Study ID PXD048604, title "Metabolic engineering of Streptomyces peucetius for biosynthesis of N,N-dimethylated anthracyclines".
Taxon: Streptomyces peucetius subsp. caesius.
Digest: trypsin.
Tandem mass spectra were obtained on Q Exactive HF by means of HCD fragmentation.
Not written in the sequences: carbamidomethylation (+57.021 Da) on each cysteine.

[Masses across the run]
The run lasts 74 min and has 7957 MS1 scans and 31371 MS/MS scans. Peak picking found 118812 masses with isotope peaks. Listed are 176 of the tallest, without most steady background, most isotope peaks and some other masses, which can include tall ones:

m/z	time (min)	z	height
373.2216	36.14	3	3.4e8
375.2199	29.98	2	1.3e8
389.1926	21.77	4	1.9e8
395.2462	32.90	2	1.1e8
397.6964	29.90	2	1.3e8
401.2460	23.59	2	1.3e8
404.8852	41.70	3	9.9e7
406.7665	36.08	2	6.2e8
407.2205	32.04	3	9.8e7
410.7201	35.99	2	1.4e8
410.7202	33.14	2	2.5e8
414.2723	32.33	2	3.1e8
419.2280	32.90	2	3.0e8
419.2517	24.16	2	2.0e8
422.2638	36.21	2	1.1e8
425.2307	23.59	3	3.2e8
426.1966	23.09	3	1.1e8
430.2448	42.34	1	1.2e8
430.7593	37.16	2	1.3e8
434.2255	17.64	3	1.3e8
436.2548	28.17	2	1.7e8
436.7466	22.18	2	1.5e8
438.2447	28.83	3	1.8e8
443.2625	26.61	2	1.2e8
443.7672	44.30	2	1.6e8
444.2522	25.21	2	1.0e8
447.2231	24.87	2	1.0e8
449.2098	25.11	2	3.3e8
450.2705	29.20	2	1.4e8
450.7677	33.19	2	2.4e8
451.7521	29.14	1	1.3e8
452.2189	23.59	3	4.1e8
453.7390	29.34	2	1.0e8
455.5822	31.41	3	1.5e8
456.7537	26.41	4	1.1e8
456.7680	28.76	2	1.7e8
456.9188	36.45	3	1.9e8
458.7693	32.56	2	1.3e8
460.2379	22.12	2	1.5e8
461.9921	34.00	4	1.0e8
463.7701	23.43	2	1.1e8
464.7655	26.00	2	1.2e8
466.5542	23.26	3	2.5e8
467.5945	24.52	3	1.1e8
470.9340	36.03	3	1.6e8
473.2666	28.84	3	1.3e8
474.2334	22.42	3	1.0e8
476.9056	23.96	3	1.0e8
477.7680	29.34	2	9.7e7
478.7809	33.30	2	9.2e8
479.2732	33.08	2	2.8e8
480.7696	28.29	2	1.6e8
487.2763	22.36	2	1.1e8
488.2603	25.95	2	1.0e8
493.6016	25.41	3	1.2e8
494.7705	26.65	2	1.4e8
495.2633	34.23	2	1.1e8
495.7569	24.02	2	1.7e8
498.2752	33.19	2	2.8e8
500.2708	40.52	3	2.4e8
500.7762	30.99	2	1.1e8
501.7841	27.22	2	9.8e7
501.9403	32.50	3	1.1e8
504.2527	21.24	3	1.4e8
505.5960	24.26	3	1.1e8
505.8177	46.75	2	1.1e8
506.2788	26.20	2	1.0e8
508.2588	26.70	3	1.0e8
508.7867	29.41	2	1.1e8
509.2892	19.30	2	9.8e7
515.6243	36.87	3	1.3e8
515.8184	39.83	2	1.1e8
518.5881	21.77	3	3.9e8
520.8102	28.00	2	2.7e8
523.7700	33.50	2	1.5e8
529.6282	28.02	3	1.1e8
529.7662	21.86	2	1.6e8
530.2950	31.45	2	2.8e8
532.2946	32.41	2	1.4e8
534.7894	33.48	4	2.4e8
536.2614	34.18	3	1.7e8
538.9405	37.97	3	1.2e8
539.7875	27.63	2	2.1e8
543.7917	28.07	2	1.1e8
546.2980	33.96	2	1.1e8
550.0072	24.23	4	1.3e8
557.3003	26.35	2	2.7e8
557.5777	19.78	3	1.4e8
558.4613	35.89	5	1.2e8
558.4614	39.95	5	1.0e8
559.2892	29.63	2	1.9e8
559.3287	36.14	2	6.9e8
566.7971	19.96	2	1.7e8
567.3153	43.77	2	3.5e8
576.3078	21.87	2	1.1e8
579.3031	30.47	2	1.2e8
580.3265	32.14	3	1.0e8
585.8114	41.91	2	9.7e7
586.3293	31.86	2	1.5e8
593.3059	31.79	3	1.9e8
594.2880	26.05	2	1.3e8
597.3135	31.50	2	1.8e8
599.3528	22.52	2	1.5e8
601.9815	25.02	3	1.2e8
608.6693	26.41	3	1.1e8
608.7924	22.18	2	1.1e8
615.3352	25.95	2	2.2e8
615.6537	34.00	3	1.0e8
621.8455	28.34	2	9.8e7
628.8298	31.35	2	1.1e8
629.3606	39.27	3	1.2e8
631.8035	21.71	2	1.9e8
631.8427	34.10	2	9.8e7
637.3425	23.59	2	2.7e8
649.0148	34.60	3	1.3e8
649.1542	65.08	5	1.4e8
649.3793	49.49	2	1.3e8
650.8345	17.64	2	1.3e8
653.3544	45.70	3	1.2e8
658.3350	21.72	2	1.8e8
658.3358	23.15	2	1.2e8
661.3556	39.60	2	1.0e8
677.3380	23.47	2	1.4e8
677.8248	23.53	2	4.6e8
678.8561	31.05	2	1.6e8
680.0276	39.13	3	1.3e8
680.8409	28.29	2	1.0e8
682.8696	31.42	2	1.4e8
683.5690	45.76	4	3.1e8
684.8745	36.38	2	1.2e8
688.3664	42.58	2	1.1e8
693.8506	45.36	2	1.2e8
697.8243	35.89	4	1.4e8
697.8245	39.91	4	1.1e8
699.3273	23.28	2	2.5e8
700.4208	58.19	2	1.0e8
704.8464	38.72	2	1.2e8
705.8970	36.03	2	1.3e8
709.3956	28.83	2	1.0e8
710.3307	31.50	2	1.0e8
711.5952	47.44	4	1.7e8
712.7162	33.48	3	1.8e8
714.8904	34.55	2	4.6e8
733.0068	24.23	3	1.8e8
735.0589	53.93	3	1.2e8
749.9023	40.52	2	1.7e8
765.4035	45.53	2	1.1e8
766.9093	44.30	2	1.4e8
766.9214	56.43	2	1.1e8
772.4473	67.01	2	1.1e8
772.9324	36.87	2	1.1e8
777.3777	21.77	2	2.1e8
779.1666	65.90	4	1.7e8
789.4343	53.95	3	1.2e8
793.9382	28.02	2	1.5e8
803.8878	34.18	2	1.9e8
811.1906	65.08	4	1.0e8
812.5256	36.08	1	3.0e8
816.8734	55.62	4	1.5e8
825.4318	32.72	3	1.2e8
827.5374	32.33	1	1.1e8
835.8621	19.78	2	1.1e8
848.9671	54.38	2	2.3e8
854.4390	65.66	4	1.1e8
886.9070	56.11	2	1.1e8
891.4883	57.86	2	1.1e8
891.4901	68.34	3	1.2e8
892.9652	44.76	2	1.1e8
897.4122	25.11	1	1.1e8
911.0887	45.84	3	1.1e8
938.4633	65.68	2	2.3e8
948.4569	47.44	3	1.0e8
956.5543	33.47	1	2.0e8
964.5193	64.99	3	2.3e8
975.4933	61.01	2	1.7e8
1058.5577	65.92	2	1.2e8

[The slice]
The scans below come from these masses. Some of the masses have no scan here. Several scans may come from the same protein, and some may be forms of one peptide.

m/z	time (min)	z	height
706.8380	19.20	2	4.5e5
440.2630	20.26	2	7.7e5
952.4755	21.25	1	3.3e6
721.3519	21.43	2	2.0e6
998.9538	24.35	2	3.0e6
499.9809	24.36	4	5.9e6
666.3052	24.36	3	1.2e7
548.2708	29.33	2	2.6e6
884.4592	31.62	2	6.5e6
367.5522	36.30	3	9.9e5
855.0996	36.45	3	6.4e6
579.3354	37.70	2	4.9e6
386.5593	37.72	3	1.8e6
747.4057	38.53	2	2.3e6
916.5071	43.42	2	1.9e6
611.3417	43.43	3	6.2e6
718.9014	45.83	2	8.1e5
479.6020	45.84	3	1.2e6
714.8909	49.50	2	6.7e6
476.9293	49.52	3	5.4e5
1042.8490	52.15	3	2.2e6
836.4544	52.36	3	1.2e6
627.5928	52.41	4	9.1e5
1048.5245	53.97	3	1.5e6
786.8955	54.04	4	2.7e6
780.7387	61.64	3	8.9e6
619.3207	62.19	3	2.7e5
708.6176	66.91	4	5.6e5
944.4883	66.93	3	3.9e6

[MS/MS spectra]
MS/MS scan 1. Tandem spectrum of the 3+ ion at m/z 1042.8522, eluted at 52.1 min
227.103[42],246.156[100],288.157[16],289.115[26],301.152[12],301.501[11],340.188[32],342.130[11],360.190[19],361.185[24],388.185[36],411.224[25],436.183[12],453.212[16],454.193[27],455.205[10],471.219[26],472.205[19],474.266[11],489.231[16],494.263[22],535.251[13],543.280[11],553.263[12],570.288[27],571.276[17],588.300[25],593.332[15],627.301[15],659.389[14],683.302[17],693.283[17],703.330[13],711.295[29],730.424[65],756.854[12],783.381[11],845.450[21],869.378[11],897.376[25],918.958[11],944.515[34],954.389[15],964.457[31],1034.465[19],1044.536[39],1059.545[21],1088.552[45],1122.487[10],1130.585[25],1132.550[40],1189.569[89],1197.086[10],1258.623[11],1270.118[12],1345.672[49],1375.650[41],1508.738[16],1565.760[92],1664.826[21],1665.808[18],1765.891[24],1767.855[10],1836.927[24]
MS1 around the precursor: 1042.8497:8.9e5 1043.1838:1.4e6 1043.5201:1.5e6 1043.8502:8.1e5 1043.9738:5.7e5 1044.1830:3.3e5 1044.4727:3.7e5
Peak annotations:
246.156 y(2) +AR
361.185 y(3) +D
474.266 y(4) +I
659.389 y(6) +GK
730.424 y(7) +A
845.450 y(8) +D
944.515 y(9) +V
1059.545 y(10) +D
1130.585 y(11) +A
1345.672 y(13) +SQ
1508.738 y(14) +Y
1565.760 y(15) +G
783.381 y(15) 2+
1664.826 y(16) +V
1765.891 y(17) +T
1836.927 y(18) +A
918.958 y(18) 2+
1088.552 y(21) 2+ +PEI
1270.118 y(24) 2+ +FTD
288.157 b(3) +TVS
489.231 b(5) +SN
588.300 b(6) +V
471.219 b(5)-H2O
472.205 b(5)-NH3
570.288 b(6)-H2O
571.276 b(6)-NH3
227.103 internal PE
289.115 internal SSN
301.152 internal SNV
340.188 internal PEI
342.130 internal DPE
388.185 internal VSSN
411.224 internal PEIA
436.183 internal GYSQ
Peptide: TVSSNVFTDPEIATVGYSQADVDAGKIDAR
Estimated confidence: secure, 99%
Could also be: -

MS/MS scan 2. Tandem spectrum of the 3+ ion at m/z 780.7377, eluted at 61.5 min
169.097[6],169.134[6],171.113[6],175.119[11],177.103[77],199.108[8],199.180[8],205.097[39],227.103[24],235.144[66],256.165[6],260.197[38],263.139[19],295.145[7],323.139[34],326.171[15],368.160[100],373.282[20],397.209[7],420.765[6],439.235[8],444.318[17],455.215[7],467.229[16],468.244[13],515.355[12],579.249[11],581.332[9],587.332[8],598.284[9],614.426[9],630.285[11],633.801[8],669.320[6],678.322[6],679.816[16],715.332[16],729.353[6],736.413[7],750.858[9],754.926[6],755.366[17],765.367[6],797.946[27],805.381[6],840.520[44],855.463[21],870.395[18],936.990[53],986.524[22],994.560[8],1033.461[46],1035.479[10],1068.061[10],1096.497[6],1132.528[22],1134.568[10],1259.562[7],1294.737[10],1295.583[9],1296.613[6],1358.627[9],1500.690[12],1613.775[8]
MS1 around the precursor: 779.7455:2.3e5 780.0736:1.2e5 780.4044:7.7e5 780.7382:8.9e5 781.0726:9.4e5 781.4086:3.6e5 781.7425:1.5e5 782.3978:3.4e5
Peak annotations: -
Peptide: no confident match

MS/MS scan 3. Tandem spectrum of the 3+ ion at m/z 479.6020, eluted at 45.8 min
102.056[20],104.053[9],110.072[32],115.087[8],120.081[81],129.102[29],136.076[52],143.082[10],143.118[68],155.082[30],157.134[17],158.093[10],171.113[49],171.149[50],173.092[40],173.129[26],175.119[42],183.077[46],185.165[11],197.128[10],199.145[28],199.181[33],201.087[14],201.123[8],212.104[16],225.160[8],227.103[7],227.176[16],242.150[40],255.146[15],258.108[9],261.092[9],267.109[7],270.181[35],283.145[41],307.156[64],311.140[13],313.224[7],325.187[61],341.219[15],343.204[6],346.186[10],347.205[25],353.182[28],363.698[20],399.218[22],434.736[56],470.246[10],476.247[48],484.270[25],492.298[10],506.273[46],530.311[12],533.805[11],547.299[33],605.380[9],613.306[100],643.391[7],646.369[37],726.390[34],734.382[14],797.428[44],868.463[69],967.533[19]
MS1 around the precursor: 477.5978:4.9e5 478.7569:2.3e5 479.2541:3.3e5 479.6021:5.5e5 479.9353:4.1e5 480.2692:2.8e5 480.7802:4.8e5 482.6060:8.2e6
Peak annotations:
175.119 y(1) +R
347.205 y(3) +AT
476.247 y(4) +E
613.306 y(5) +H
307.156 y(5) 2+
726.390 y(6) +I
363.698 y(6) 2+
797.428 y(7) +A
399.218 y(7) 2+
868.463 y(8) +A
434.736 y(8) 2+
967.533 y(9) +V
484.270 y(9) 2+
533.805 y(10) 2+ +V
201.087 b(2) +EA
258.108 b(3) +G
158.093 y(1)-NH3
183.077 b(2)-H2O
353.182 b(4)-H2O
102.056 a(1)
173.092 a(2)
115.087 internal AA-CO
143.082 internal AA
143.118 internal GL-CO
171.113 internal GL
171.149 internal VV-CO
199.145 internal VV
242.150 internal AGL
267.109 internal HE
270.181 internal GLV
341.219 internal AGLV
110.072 H immonium
Peptide: EAGLVVAAIHEATR
Estimated confidence: secure, 99%
Could also be: -

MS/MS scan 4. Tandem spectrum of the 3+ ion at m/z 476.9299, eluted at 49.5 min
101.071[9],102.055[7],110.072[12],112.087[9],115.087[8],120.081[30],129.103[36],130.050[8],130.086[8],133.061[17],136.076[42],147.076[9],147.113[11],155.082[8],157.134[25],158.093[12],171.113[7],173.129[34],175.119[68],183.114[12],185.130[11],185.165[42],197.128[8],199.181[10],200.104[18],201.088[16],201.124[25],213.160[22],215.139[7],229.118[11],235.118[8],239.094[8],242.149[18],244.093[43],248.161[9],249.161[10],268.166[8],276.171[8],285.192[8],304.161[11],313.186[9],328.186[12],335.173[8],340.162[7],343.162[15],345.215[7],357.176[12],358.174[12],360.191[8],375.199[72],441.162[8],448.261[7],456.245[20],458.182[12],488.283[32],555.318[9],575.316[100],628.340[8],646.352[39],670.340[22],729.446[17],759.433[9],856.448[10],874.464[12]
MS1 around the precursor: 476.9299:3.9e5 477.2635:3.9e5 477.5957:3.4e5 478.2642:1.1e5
Peak annotations:
175.119 y(1) +R
304.161 y(2) +E
375.199 y(3) +A
488.283 y(4) +I
575.316 y(5) +S
646.352 y(6) +A
759.433 y(7) +L
874.464 y(8) +D
213.160 b(2) +VL
328.186 b(3) +D
456.245 b(4) +Q
555.318 b(5) +V
670.340 b(6) +D
158.093 y(1)-NH3
358.174 y(3)-NH3
628.340 y(6)-H2O
856.448 y(8)-H2O
185.165 a(2)
157.134 internal LA-CO
173.129 internal SI-CO
183.114 internal SI-H2O
185.130 internal LA
201.088 internal AE
201.124 internal SI
229.118 internal LD
244.093 internal DQ
343.162 internal DQV
357.176 internal LDQ
101.071 Q immonium
102.055 E immonium
112.087 R-NH3 immonium
Peptide: VLDQVDLASIAER
Estimated confidence: secure, 99%
Could also be: -

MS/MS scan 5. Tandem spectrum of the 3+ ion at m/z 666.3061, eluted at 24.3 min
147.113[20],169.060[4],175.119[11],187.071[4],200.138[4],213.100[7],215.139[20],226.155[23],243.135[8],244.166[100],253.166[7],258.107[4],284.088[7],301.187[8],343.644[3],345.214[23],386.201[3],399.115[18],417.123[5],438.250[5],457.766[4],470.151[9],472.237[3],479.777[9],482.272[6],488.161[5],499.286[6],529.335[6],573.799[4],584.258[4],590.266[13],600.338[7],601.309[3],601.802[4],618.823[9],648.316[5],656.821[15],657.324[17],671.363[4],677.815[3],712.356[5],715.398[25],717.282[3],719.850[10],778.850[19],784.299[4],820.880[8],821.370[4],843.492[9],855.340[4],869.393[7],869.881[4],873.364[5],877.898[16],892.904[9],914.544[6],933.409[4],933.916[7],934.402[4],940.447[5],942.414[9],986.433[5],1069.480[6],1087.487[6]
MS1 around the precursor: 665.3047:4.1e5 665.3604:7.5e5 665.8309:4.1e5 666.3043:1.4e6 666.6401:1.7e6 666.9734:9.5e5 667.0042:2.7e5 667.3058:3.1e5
Peak annotations:
213.100 y(2) +HG
343.644 y(6) 2+
590.266 y(16) 3+
942.414 y(17) 2+ +D
892.904 b(16) 2+
784.299 y(7)-NH3
933.409 y(17)-H2O 2+
933.916 y(17)-H2O 2+ iso1
Peptide: IDIRPDTEQGADRDSDHG
Estimated confidence: uncertain, 60%
Could also be: anything else, uncertain, 40%

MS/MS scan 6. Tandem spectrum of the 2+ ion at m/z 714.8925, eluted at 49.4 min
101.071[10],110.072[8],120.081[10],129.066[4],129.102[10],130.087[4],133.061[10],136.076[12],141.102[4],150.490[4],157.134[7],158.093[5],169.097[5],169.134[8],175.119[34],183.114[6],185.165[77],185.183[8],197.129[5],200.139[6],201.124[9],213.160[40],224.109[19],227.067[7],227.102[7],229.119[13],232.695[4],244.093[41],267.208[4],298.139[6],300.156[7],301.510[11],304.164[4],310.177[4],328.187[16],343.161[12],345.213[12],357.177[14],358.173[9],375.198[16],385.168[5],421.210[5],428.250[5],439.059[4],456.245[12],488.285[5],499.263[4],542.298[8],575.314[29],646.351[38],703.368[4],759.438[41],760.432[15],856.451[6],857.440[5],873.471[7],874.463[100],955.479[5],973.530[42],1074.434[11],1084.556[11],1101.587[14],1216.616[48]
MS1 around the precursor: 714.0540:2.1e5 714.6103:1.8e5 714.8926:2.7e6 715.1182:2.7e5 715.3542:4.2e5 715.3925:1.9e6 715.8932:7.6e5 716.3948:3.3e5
Same neutral mass as scan 4, in a different charge state and at about the same time. Recurring here: that scan's y(1), y(2), y(3), y(4), y(5), y(6), y(7) and y(8).
Peak annotations:
175.119 y(1) +R
304.164 y(2) +E
375.198 y(3) +A
488.285 y(4) +I
575.314 y(5) +S
646.351 y(6) +A
759.438 y(7) +L
874.463 y(8) +D
973.530 y(9) +V
1101.587 y(10) +Q
1216.616 y(11) +D
213.160 b(2) +VL
328.187 b(3) +D
456.245 b(4) +Q
158.093 y(1)-NH3
358.173 y(3)-NH3
856.451 y(8)-H2O
857.440 y(8)-NH3
1084.556 y(10)-NH3
542.298 y(10)-H2O 2+
310.177 b(3)-H2O
185.165 a(2)
428.250 a(4)
183.114 internal SI-H2O
201.124 internal SI
229.119 internal LD
244.093 internal DQ
300.156 internal DLA
343.161 internal DQV
357.177 internal LDQ
101.071 Q immonium
Peptide: VLDQVDLASIAER
Estimated confidence: secure, 99%
Could also be: -

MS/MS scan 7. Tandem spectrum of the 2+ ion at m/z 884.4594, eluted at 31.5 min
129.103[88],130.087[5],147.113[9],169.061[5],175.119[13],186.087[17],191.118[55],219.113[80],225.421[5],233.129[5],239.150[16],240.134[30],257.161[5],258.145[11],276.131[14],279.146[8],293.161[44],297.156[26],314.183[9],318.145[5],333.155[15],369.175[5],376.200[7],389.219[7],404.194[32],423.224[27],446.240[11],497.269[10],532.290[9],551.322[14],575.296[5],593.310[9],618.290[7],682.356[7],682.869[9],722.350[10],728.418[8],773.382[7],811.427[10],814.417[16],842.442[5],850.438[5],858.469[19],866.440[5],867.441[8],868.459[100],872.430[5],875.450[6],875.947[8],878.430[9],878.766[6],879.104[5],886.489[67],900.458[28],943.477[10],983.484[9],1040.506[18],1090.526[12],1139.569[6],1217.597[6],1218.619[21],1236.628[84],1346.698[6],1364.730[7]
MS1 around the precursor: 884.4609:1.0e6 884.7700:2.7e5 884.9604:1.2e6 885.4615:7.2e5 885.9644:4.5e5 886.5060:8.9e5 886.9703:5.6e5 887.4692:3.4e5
Peak annotations: -
Peptide: unknown

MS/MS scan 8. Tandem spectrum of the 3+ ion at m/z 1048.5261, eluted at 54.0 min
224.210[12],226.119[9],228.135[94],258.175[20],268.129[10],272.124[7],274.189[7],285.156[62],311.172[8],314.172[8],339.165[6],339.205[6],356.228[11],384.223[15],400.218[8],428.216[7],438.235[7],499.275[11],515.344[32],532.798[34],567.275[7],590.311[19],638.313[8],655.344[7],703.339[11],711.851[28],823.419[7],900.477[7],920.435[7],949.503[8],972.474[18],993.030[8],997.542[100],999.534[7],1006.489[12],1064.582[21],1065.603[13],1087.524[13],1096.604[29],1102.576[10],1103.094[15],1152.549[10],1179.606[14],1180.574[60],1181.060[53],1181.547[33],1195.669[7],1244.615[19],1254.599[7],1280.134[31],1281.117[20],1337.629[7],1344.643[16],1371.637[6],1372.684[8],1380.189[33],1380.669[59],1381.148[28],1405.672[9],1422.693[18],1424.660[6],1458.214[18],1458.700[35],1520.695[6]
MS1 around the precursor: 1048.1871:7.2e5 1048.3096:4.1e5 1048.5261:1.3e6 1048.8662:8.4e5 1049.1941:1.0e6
Peak annotations:
515.344 y(4)
258.175 y(4) 2+
1064.582 y(9)
532.798 y(9) 2+
1179.606 y(10) +D
590.311 y(10) 2+
1422.693 y(12) +QD
711.851 y(12) 2+
1087.524 y(18) 2+
1180.574 y(20) 2+ +GE
1244.615 y(21) 2+ +K
1280.134 y(22) 2+ +A
1344.643 y(23) 2+ +E
1380.189 y(24) 2+ +A
1458.214 y(26) 2+ +GV
972.474 y(26) 3+
228.135 b(2) +NI
285.156 b(3) +G
384.223 b(4) +V
655.344 b(7) +AEA
1405.672 y(12)-NH3
703.339 y(12)-NH3 2+
1520.695 y(13)-NH3
1371.637 y(24)-NH3 2+
268.129 b(3)-NH3
438.235 b(5)-NH3
567.275 b(6)-NH3
638.313 b(7)-NH3
823.419 b(9)-NH3
356.228 a(4)
272.124 internal AEA
400.218 internal AEAK
Peptide: NIGVAEAKGEYVQFVDQDDYLASDALRR at M+1
Estimated confidence: probable, 90%
Could also be: -

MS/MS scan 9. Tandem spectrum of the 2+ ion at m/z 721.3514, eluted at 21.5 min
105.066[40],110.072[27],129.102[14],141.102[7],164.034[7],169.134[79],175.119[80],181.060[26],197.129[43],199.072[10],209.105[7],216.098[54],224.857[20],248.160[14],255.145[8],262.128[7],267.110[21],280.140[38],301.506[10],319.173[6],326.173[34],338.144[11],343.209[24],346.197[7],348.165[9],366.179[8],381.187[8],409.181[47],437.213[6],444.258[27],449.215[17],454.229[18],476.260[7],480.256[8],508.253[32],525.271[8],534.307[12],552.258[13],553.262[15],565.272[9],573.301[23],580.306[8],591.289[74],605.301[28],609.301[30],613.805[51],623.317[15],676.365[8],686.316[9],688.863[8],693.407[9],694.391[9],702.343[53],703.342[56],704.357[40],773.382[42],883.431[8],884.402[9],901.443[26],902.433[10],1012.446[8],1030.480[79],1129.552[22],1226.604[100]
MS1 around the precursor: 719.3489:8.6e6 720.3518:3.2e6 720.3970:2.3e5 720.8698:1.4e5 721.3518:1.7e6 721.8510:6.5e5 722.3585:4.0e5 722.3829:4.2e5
Peak annotations:
175.119 y(1) +R
343.209 y(3) +PA
444.258 y(4) +T
573.301 y(5) +E
702.343 y(6) +E
773.382 y(7) +A
901.443 y(8) +Q
1030.480 y(9) +E
1129.552 y(10) +V
565.272 y(10) 2+
1226.604 y(11) +P
613.805 y(11) 2+
216.098 b(2) +SQ
883.431 y(8)-H2O
199.072 b(2)-NH3
169.134 internal PV-CO
197.129 internal PV
326.173 internal PVE
454.229 internal QPVE
525.271 internal PVEQA
Peptide: SQPVEQAEETPAR
Estimated confidence: secure, 99%
Could also be: -

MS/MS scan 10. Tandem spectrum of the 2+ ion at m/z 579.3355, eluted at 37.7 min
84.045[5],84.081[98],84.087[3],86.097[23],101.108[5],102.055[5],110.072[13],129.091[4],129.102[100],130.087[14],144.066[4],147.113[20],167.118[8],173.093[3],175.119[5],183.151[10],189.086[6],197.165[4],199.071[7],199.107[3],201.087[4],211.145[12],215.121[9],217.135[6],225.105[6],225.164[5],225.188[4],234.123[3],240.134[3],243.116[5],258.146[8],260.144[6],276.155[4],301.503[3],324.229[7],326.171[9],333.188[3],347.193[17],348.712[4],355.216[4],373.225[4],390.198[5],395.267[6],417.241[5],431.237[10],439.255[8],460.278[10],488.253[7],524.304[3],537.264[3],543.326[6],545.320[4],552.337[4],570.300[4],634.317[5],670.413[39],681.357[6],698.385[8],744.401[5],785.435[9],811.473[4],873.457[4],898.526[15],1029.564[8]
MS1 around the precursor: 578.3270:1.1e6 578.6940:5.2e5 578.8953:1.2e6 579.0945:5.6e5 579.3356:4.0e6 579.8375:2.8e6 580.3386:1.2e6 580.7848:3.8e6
Peak annotations:
147.113 y(1) +K
276.155 y(2) +E
347.193 y(3) +A
460.278 y(4) +I
670.413 y(6) +PL
785.435 y(7) +D
898.526 y(8) +I
1029.564 y(9) +M
260.144 b(2) +KM
373.225 b(3) +I
488.253 b(4) +D
698.385 b(6) +PL
811.473 b(7) +I
129.102 y(1)-H2O
130.087 y(1)-NH3
258.146 y(2)-H2O
243.116 b(2)-NH3
355.216 b(3)-H2O
681.357 b(6)-NH3
101.108 a(1)
324.229 internal PLI
326.171 internal IDP
395.267 internal PLIA
439.255 internal IDPL
524.304 internal PLIAE
84.045 E-H2O immonium
84.081 K-NH3 immonium
86.097 L/I immonium
102.055 E immonium
Peptide: KMIDPLIAEK
Estimated confidence: secure, 99%
Could also be: -

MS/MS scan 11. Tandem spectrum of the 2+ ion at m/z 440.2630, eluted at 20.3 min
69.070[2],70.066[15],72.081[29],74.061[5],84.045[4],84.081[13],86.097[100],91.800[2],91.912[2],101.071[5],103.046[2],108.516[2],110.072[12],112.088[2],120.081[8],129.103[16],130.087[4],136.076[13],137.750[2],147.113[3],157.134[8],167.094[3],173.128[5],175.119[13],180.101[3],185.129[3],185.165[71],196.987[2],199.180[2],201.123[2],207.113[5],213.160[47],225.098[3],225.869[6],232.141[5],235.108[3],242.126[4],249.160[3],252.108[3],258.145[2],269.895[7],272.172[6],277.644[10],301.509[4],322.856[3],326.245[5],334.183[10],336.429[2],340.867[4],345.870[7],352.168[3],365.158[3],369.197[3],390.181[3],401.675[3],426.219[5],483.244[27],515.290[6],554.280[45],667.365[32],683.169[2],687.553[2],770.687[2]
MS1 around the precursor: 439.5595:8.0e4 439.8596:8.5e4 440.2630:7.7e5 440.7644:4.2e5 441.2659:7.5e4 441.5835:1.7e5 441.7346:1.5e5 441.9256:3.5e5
Peak annotations:
175.119 y(1) +R
232.141 y(2) +G
369.197 y(3) +H
426.219 y(4) +G
483.244 y(5) +G
242.126 y(5) 2+
554.280 y(6) +A
277.644 y(6) 2+
667.365 y(7) +I
334.183 y(7) 2+
213.160 b(2) +IV
326.245 b(3) +I
352.168 y(3)-NH3
185.165 a(2)
157.134 internal IA-CO
185.129 internal IA
252.108 internal GGH
72.081 V immonium
86.097 L/I immonium
110.072 H immonium
112.088 R-NH3 immonium
Peptide: IVIAGGHGR
Estimated confidence: secure, 99%
Could also be: -

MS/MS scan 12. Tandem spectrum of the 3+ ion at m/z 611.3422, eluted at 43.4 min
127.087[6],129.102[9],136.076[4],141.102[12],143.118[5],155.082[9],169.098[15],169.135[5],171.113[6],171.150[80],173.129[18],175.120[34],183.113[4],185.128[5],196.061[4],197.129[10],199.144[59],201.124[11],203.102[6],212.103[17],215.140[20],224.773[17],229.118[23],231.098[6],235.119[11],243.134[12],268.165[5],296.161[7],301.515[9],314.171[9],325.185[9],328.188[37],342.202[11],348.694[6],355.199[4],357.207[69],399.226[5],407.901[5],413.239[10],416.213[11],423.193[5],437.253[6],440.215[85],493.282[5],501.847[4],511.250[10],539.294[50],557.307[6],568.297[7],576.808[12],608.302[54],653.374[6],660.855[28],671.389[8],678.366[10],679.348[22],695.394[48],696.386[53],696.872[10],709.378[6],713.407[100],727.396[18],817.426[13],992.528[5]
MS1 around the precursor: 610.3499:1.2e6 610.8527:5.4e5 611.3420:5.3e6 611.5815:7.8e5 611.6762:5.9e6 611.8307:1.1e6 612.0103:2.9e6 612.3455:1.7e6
Peak annotations:
175.120 y(1) +R
713.407 y(6)
357.207 y(6) 2+
576.808 y(10) 2+
660.855 y(12) 2+ +PA
199.144 b(2) +VV
328.188 b(3) +E
695.394 y(6)-H2O
348.694 y(6)-NH3 2+
568.297 y(10)-NH3 2+
171.150 a(2)
127.087 internal PG-CO
141.102 internal AP-CO
143.118 internal GL-CO
155.082 internal PG
169.098 internal AP
171.113 internal GL
185.128 internal IA
201.124 internal VE-CO
212.103 internal PN
215.140 internal EI-CO
229.118 internal VE
243.134 internal EI
268.165 internal PGL
296.161 internal EIA-H2O
314.171 internal EIA
325.185 internal PNL
342.202 internal VEI
413.239 internal VEIA
440.215 internal PNLD
493.282 internal PAPNL
539.294 internal PGLRD
608.302 internal PAPNLD
Peptide: VVEIAPAPNLDPGLRDR
Estimated confidence: probable, 90%
Could also be: -

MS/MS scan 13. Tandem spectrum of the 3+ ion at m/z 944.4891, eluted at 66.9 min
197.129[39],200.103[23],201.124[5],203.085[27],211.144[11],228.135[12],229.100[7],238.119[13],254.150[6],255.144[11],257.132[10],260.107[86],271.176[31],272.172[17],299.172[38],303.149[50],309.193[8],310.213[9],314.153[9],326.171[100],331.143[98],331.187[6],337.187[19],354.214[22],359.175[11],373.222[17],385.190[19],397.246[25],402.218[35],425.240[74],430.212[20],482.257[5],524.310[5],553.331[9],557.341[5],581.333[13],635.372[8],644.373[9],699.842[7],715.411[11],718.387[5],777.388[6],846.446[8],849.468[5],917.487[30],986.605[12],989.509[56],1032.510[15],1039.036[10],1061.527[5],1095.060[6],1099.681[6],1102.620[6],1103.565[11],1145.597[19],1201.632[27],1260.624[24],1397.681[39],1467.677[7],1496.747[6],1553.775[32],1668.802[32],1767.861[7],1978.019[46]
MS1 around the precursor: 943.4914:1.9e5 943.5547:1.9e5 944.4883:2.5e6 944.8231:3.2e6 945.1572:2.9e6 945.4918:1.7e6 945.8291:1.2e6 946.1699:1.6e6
Peak annotations:
272.172 y(2) +PR
373.222 y(3) +T
557.341 y(5) +AI
644.373 y(6) +S
715.411 y(7) +A
846.446 y(8) +M
917.487 y(9) +A
1032.510 y(10) +D
1145.597 y(11) +L
1260.624 y(12) +D
1397.681 y(13) +H
1496.747 y(14) +V
1553.775 y(15) +G
777.388 y(15) 2+
1668.802 y(16) +D
1767.861 y(17) +V
1978.019 y(19) +PL
989.509 y(19) 2+
1039.036 y(20) 2+ +V
1103.565 y(21) 2+ +E
1201.632 y(23) 2+ +PV
203.085 b(2) +MA
260.107 b(3) +G
331.143 b(4) +A
430.212 b(5) +V
255.144 y(2)-NH3
1095.060 y(21)-NH3 2+
303.149 a(4)
402.218 a(5)
197.129 internal VP
200.103 internal AGA
211.144 internal PL
228.135 internal GAV
299.172 internal AGAV
310.213 internal VPL
326.171 internal PVE
425.240 internal VPVE
482.257 internal PLVDG
581.333 internal PLVDGV
635.372 internal PVEVPL
Peptide: MAGAVPVEVPLVDGVHDLDAMASAITPR
Estimated confidence: secure, 99%
Could also be: -

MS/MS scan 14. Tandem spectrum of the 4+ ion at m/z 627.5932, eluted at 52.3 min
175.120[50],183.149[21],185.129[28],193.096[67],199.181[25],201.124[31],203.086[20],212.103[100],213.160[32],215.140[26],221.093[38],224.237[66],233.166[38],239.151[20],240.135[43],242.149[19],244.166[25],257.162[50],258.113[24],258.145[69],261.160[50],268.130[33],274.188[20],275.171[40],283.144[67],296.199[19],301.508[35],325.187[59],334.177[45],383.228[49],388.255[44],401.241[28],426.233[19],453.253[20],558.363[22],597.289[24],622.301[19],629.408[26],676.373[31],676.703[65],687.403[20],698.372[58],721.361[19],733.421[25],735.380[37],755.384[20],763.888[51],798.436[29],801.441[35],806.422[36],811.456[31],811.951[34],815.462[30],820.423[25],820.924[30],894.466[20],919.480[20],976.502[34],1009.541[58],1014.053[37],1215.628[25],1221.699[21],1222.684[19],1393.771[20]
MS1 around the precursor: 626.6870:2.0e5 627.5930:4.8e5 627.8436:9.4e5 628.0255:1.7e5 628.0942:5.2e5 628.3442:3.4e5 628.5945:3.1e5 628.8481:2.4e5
Peak annotations:
275.171 y(2) +QK
388.255 y(3) +I
558.363 y(5) +GI
687.403 y(6) +E
815.462 y(7) +Q
1009.541 y(9) +GH
1221.699 y(11) +LV
1393.771 y(13) +TA
801.441 y(15) 2+ +HA
1014.053 y(19) 2+
676.373 y(19) 3+
334.177 b(3) +IGY
257.162 y(2)-H2O
258.145 y(2)-NH3
798.436 y(7)-NH3
325.187 internal PNL
426.233 internal PNLT
676.703 y(19) 3+ iso1
Peptide: IGYFPNLTHATALVGHQEGIIQK
Estimated confidence: secure, 99%
Could also be: -

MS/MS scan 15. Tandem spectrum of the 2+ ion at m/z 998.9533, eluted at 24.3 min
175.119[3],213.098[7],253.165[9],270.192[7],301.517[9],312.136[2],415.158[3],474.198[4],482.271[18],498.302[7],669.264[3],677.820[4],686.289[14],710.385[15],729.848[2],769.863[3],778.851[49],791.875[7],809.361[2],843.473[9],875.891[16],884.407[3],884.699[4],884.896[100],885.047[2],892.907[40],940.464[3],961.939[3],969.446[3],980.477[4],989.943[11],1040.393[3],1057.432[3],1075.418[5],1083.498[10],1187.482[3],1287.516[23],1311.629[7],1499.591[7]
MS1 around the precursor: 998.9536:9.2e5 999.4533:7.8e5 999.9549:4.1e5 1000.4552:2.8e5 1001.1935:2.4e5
Peak annotations:
213.098 y(2) +HG
415.158 y(4) +SD
686.289 y(6) +RD
1057.432 y(10)
1287.516 y(12) +TE
1499.591 y(14) +PD
884.896 y(16) 2+ +IR
498.302 b(4)
710.385 b(6) +PD
940.464 b(8) +TE
1311.629 b(12)
791.875 b(14) 2+ +RD
892.907 b(16) 2+ +SD
669.264 y(6)-NH3
1040.393 y(10)-NH3
875.891 y(16)-H2O 2+
884.407 b(16)-NH3 2+
989.943 precursor-H2O 2+
270.192 internal IR
474.198 internal DRDS
482.271 internal DIRP
Peptide: IDIRPDTEQGADRDSDHG
Estimated confidence: probable, 90%
Could also be: -

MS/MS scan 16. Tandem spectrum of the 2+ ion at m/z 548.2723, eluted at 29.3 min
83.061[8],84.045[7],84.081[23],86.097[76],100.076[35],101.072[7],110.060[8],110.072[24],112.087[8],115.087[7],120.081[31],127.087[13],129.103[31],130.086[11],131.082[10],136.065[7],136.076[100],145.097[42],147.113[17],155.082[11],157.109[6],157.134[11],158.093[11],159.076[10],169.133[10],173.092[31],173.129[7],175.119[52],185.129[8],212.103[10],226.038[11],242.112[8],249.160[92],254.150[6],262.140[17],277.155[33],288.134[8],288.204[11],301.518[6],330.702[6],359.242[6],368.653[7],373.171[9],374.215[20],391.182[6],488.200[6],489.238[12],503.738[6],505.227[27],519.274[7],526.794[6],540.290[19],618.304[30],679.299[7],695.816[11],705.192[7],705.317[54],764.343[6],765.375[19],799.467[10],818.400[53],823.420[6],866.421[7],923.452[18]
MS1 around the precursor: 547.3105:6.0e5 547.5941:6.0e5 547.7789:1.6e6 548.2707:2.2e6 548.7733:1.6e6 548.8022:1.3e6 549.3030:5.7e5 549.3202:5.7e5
Peak annotations:
147.113 y(1) +K
262.140 y(2) +D
391.182 y(3) +E
505.227 y(4) +N
618.304 y(5) +L
765.375 y(6) +F
866.421 y(7) +T
923.452 y(8) +G
173.092 b(2) +AT
129.103 y(1)-H2O
130.086 y(1)-NH3
373.171 y(3)-H2O
488.200 y(4)-NH3
503.738 y(9)-H2O 2+
155.082 b(2)-H2O
212.103 b(3)-H2O
145.097 a(2)
84.045 E-H2O immonium
84.081 K-NH3 immonium
86.097 L/I immonium
120.081 F immonium
Peptide: ATGTFLNEDK
Estimated confidence: secure, 99%
Could also be: -

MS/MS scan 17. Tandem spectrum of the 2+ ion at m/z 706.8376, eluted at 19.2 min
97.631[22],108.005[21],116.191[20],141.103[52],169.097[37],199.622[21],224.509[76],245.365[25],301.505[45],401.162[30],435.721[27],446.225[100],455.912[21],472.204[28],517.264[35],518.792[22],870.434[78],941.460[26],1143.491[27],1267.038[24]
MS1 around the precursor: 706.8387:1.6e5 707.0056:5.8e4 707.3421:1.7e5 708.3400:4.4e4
Peak annotations:
446.225 y(4)
517.264 y(5) +A
870.434 y(9)
435.721 y(9) 2+
941.460 y(10) +A
169.097 b(2) +AP
472.204 b(5) +TSD
141.103 a(2)
Peptide: APTSDAPNAAAPSDK
Estimated confidence: probable, 90%
Could also be: -

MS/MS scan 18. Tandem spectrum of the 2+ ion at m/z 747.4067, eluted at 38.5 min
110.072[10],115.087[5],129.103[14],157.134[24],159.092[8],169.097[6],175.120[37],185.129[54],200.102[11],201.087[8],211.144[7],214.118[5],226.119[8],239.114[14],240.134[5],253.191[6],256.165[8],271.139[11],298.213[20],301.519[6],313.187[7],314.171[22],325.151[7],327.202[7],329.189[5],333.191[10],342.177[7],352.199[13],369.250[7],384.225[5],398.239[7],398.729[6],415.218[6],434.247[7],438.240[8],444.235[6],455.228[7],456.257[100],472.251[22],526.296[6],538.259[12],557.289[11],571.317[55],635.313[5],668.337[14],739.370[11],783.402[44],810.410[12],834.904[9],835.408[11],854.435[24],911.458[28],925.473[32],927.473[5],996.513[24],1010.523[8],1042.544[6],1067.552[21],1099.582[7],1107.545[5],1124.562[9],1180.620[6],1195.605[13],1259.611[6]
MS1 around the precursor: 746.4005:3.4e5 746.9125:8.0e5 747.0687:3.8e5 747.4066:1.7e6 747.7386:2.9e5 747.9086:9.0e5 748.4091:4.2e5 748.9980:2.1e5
Peak annotations:
175.120 y(1) +R
456.257 y(4) +PSP
668.337 y(6) +PD
739.370 y(7) +A
810.410 y(8) +A
911.458 y(9) +T
1010.523 y(10) +V
1067.552 y(11) +G
1180.620 y(12) +L
185.129 b(2) +LA
314.171 b(3) +E
342.177 y(3)-NH3
438.240 y(4)-H2O
157.134 a(2)
240.134 internal AAP
Peptide: LAELGVTAAPDPSPR
Estimated confidence: secure, 99%
Could also be: -

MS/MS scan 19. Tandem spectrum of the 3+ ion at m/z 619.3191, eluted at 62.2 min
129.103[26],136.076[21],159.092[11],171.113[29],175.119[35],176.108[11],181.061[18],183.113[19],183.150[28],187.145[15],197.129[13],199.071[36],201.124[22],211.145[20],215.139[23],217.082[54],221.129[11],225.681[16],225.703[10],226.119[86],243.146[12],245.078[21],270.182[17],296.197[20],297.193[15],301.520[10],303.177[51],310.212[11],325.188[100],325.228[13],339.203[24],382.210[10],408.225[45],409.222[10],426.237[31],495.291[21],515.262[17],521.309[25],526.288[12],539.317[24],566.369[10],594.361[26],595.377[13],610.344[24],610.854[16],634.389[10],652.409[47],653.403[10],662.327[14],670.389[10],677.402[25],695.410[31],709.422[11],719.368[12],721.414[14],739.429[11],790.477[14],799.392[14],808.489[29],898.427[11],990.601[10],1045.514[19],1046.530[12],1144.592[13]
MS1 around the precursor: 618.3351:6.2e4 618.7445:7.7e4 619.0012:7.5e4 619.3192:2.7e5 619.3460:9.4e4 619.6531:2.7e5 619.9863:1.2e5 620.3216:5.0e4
Peak annotations:
175.119 y(1) +R
303.177 y(2) +Q
515.262 y(4) +PD
662.327 y(5) +F
799.392 y(6) +H
1045.514 y(8) +FV
1144.592 y(9) +V
245.078 b(2) +DE
217.082 a(2)
Peptide: DETGPLVVFVHFPDQR
Estimated confidence: secure, 99%
Could also be: -

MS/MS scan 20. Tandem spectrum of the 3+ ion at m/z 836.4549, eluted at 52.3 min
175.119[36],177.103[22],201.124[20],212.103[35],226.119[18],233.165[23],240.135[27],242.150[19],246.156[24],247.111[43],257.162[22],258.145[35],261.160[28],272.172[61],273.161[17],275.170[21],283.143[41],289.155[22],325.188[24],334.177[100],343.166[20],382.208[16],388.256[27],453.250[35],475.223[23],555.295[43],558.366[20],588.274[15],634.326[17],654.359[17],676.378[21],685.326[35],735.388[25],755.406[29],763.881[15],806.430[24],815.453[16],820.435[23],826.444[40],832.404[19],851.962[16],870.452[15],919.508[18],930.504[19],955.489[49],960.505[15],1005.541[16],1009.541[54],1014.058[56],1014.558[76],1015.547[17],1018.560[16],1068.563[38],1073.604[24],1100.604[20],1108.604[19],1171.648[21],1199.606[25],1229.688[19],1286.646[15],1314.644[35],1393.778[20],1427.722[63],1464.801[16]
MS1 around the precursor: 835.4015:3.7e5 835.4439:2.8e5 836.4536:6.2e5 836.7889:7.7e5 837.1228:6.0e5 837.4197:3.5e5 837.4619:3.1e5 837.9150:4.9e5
Same neutral mass as scan 14, at another charge and at about the same time. The peaks in common include scan 14's b(3), y(2), y(3), y(5), y(7), y(9), y(13) and y(19) 2+.
Peak annotations:
275.170 y(2) +QK
388.256 y(3) +I
558.366 y(5) +GI
815.453 y(7) +QE
1009.541 y(9) +GH
1108.604 y(10) +V
1393.778 y(13) +TAL
1464.801 y(14) +A
851.962 y(16) 2+ +TH
1014.058 y(19) 2+ +PNL
334.177 b(3) +IGY
1286.646 b(12)
257.162 y(2)-H2O
258.145 y(2)-NH3
1005.541 y(19)-NH3 2+
325.188 internal PNL
634.326 internal PNLTHA
1014.558 y(19) 2+ iso1
Peptide: IGYFPNLTHATALVGHQEGIIQK
Estimated confidence: secure, 99%
Could also be: -

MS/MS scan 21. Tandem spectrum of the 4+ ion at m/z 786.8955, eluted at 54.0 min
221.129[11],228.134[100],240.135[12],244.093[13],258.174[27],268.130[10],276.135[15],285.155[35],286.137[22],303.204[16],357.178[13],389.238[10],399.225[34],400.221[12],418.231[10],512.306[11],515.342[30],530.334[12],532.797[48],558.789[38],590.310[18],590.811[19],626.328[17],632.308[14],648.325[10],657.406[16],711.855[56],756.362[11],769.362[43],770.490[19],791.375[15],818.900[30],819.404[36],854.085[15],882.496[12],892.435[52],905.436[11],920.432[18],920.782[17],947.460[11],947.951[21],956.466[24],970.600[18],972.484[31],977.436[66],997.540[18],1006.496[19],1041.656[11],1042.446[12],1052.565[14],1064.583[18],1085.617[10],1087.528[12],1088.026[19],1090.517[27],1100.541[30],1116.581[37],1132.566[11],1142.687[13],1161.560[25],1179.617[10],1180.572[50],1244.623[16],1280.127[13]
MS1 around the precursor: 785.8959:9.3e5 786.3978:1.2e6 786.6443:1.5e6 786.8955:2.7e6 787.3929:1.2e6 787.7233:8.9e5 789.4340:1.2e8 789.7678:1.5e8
Peak annotations:
515.342 y(4)
258.174 y(4) 2+
1064.583 y(9)
532.797 y(9) 2+
1179.617 y(10) +D
590.310 y(10) 2+
711.855 y(12) 2+ +QD
769.362 y(13) 2+ +D
818.900 y(14) 2+ +V
892.435 y(15) 2+ +F
956.466 y(16) 2+ +Q
1087.528 y(18) 2+ +YV
1180.572 y(20) 2+ +GE
1244.623 y(21) 2+ +K
1280.127 y(22) 2+ +A
972.484 y(26) 3+
228.134 b(2) +NI
285.155 b(3) +G
1132.566 b(11)
947.460 y(16)-H2O 2+
947.951 y(16)-NH3 2+
268.130 b(3)-NH3
244.093 internal DQ
276.135 internal QF
357.178 internal GVAE
400.221 internal AEAK
590.811 y(10) 2+ iso1
819.404 y(14) 2+ iso1
1088.026 y(18) 2+ iso1
Peptide: NIGVAEAKGEYVQFVDQDDYLASDALRR at M+2
Estimated confidence: secure, 99%
Could also be: -

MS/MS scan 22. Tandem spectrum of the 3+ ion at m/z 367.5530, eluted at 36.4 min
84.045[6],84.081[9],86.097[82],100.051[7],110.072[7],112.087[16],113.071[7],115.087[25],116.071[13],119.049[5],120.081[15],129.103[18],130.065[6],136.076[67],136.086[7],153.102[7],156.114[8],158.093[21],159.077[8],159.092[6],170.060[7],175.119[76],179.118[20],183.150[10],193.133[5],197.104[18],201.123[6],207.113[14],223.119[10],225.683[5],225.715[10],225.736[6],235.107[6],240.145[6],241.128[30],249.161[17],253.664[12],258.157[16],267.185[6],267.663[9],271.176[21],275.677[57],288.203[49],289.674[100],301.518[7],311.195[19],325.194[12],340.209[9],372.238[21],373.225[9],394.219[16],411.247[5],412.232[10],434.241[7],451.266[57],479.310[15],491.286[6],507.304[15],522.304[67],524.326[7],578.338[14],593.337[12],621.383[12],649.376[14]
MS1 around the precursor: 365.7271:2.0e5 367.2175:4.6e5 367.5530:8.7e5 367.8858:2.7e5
Peak annotations: -
Peptide: unassigned

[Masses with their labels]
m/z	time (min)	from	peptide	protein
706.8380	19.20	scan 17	APTSDAPNAAAPSDK	-
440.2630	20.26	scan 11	IVIAGGHGR	-
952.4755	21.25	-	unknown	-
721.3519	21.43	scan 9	SQPVEQAEETPAR	-
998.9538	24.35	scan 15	IDIRPDTEQGADRDSDHG	-
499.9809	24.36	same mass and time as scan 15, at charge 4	IDIRPDTEQGADRDSDHG	-
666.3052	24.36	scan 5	IDIRPDTEQGADRDSDHG (uncertain)	-
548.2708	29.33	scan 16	ATGTFLNEDK	-
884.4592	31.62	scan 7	unknown	-
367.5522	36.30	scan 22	unknown	-
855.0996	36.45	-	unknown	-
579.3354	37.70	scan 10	KMIDPLIAEK	-
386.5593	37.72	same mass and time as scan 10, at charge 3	KMIDPLIAEK	-
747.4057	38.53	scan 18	LAELGVTAAPDPSPR	map
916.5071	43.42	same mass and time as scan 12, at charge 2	VVEIAPAPNLDPGLRDR	-
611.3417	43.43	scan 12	VVEIAPAPNLDPGLRDR	-
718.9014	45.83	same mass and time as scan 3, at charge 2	EAGLVVAAIHEATR	map
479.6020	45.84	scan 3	EAGLVVAAIHEATR	map
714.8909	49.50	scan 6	VLDQVDLASIAER	-
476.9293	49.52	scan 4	VLDQVDLASIAER	-
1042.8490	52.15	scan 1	TVSSNVFTDPEIATVGYSQADVDAGKIDAR	-
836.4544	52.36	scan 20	IGYFPNLTHATALVGHQEGIIQK	-
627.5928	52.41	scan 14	IGYFPNLTHATALVGHQEGIIQK	-
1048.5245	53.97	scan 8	NIGVAEAKGEYVQFVDQDDYLASDALRR at M+1	-
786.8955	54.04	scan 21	NIGVAEAKGEYVQFVDQDDYLASDALRR at M+2	-
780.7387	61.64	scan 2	unknown	-
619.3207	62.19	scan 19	DETGPLVVFVHFPDQR	-
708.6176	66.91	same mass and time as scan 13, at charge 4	MAGAVPVEVPLVDGVHDLDAMASAITPR	-
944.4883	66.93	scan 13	MAGAVPVEVPLVDGVHDLDAMASAITPR	-

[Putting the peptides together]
- Scans 3 and 18: 2 peptides of Methionine aminopeptidase (map, A0ABY6ID29). These scans cover residues 15-28 and 265-279 of its 280 residues.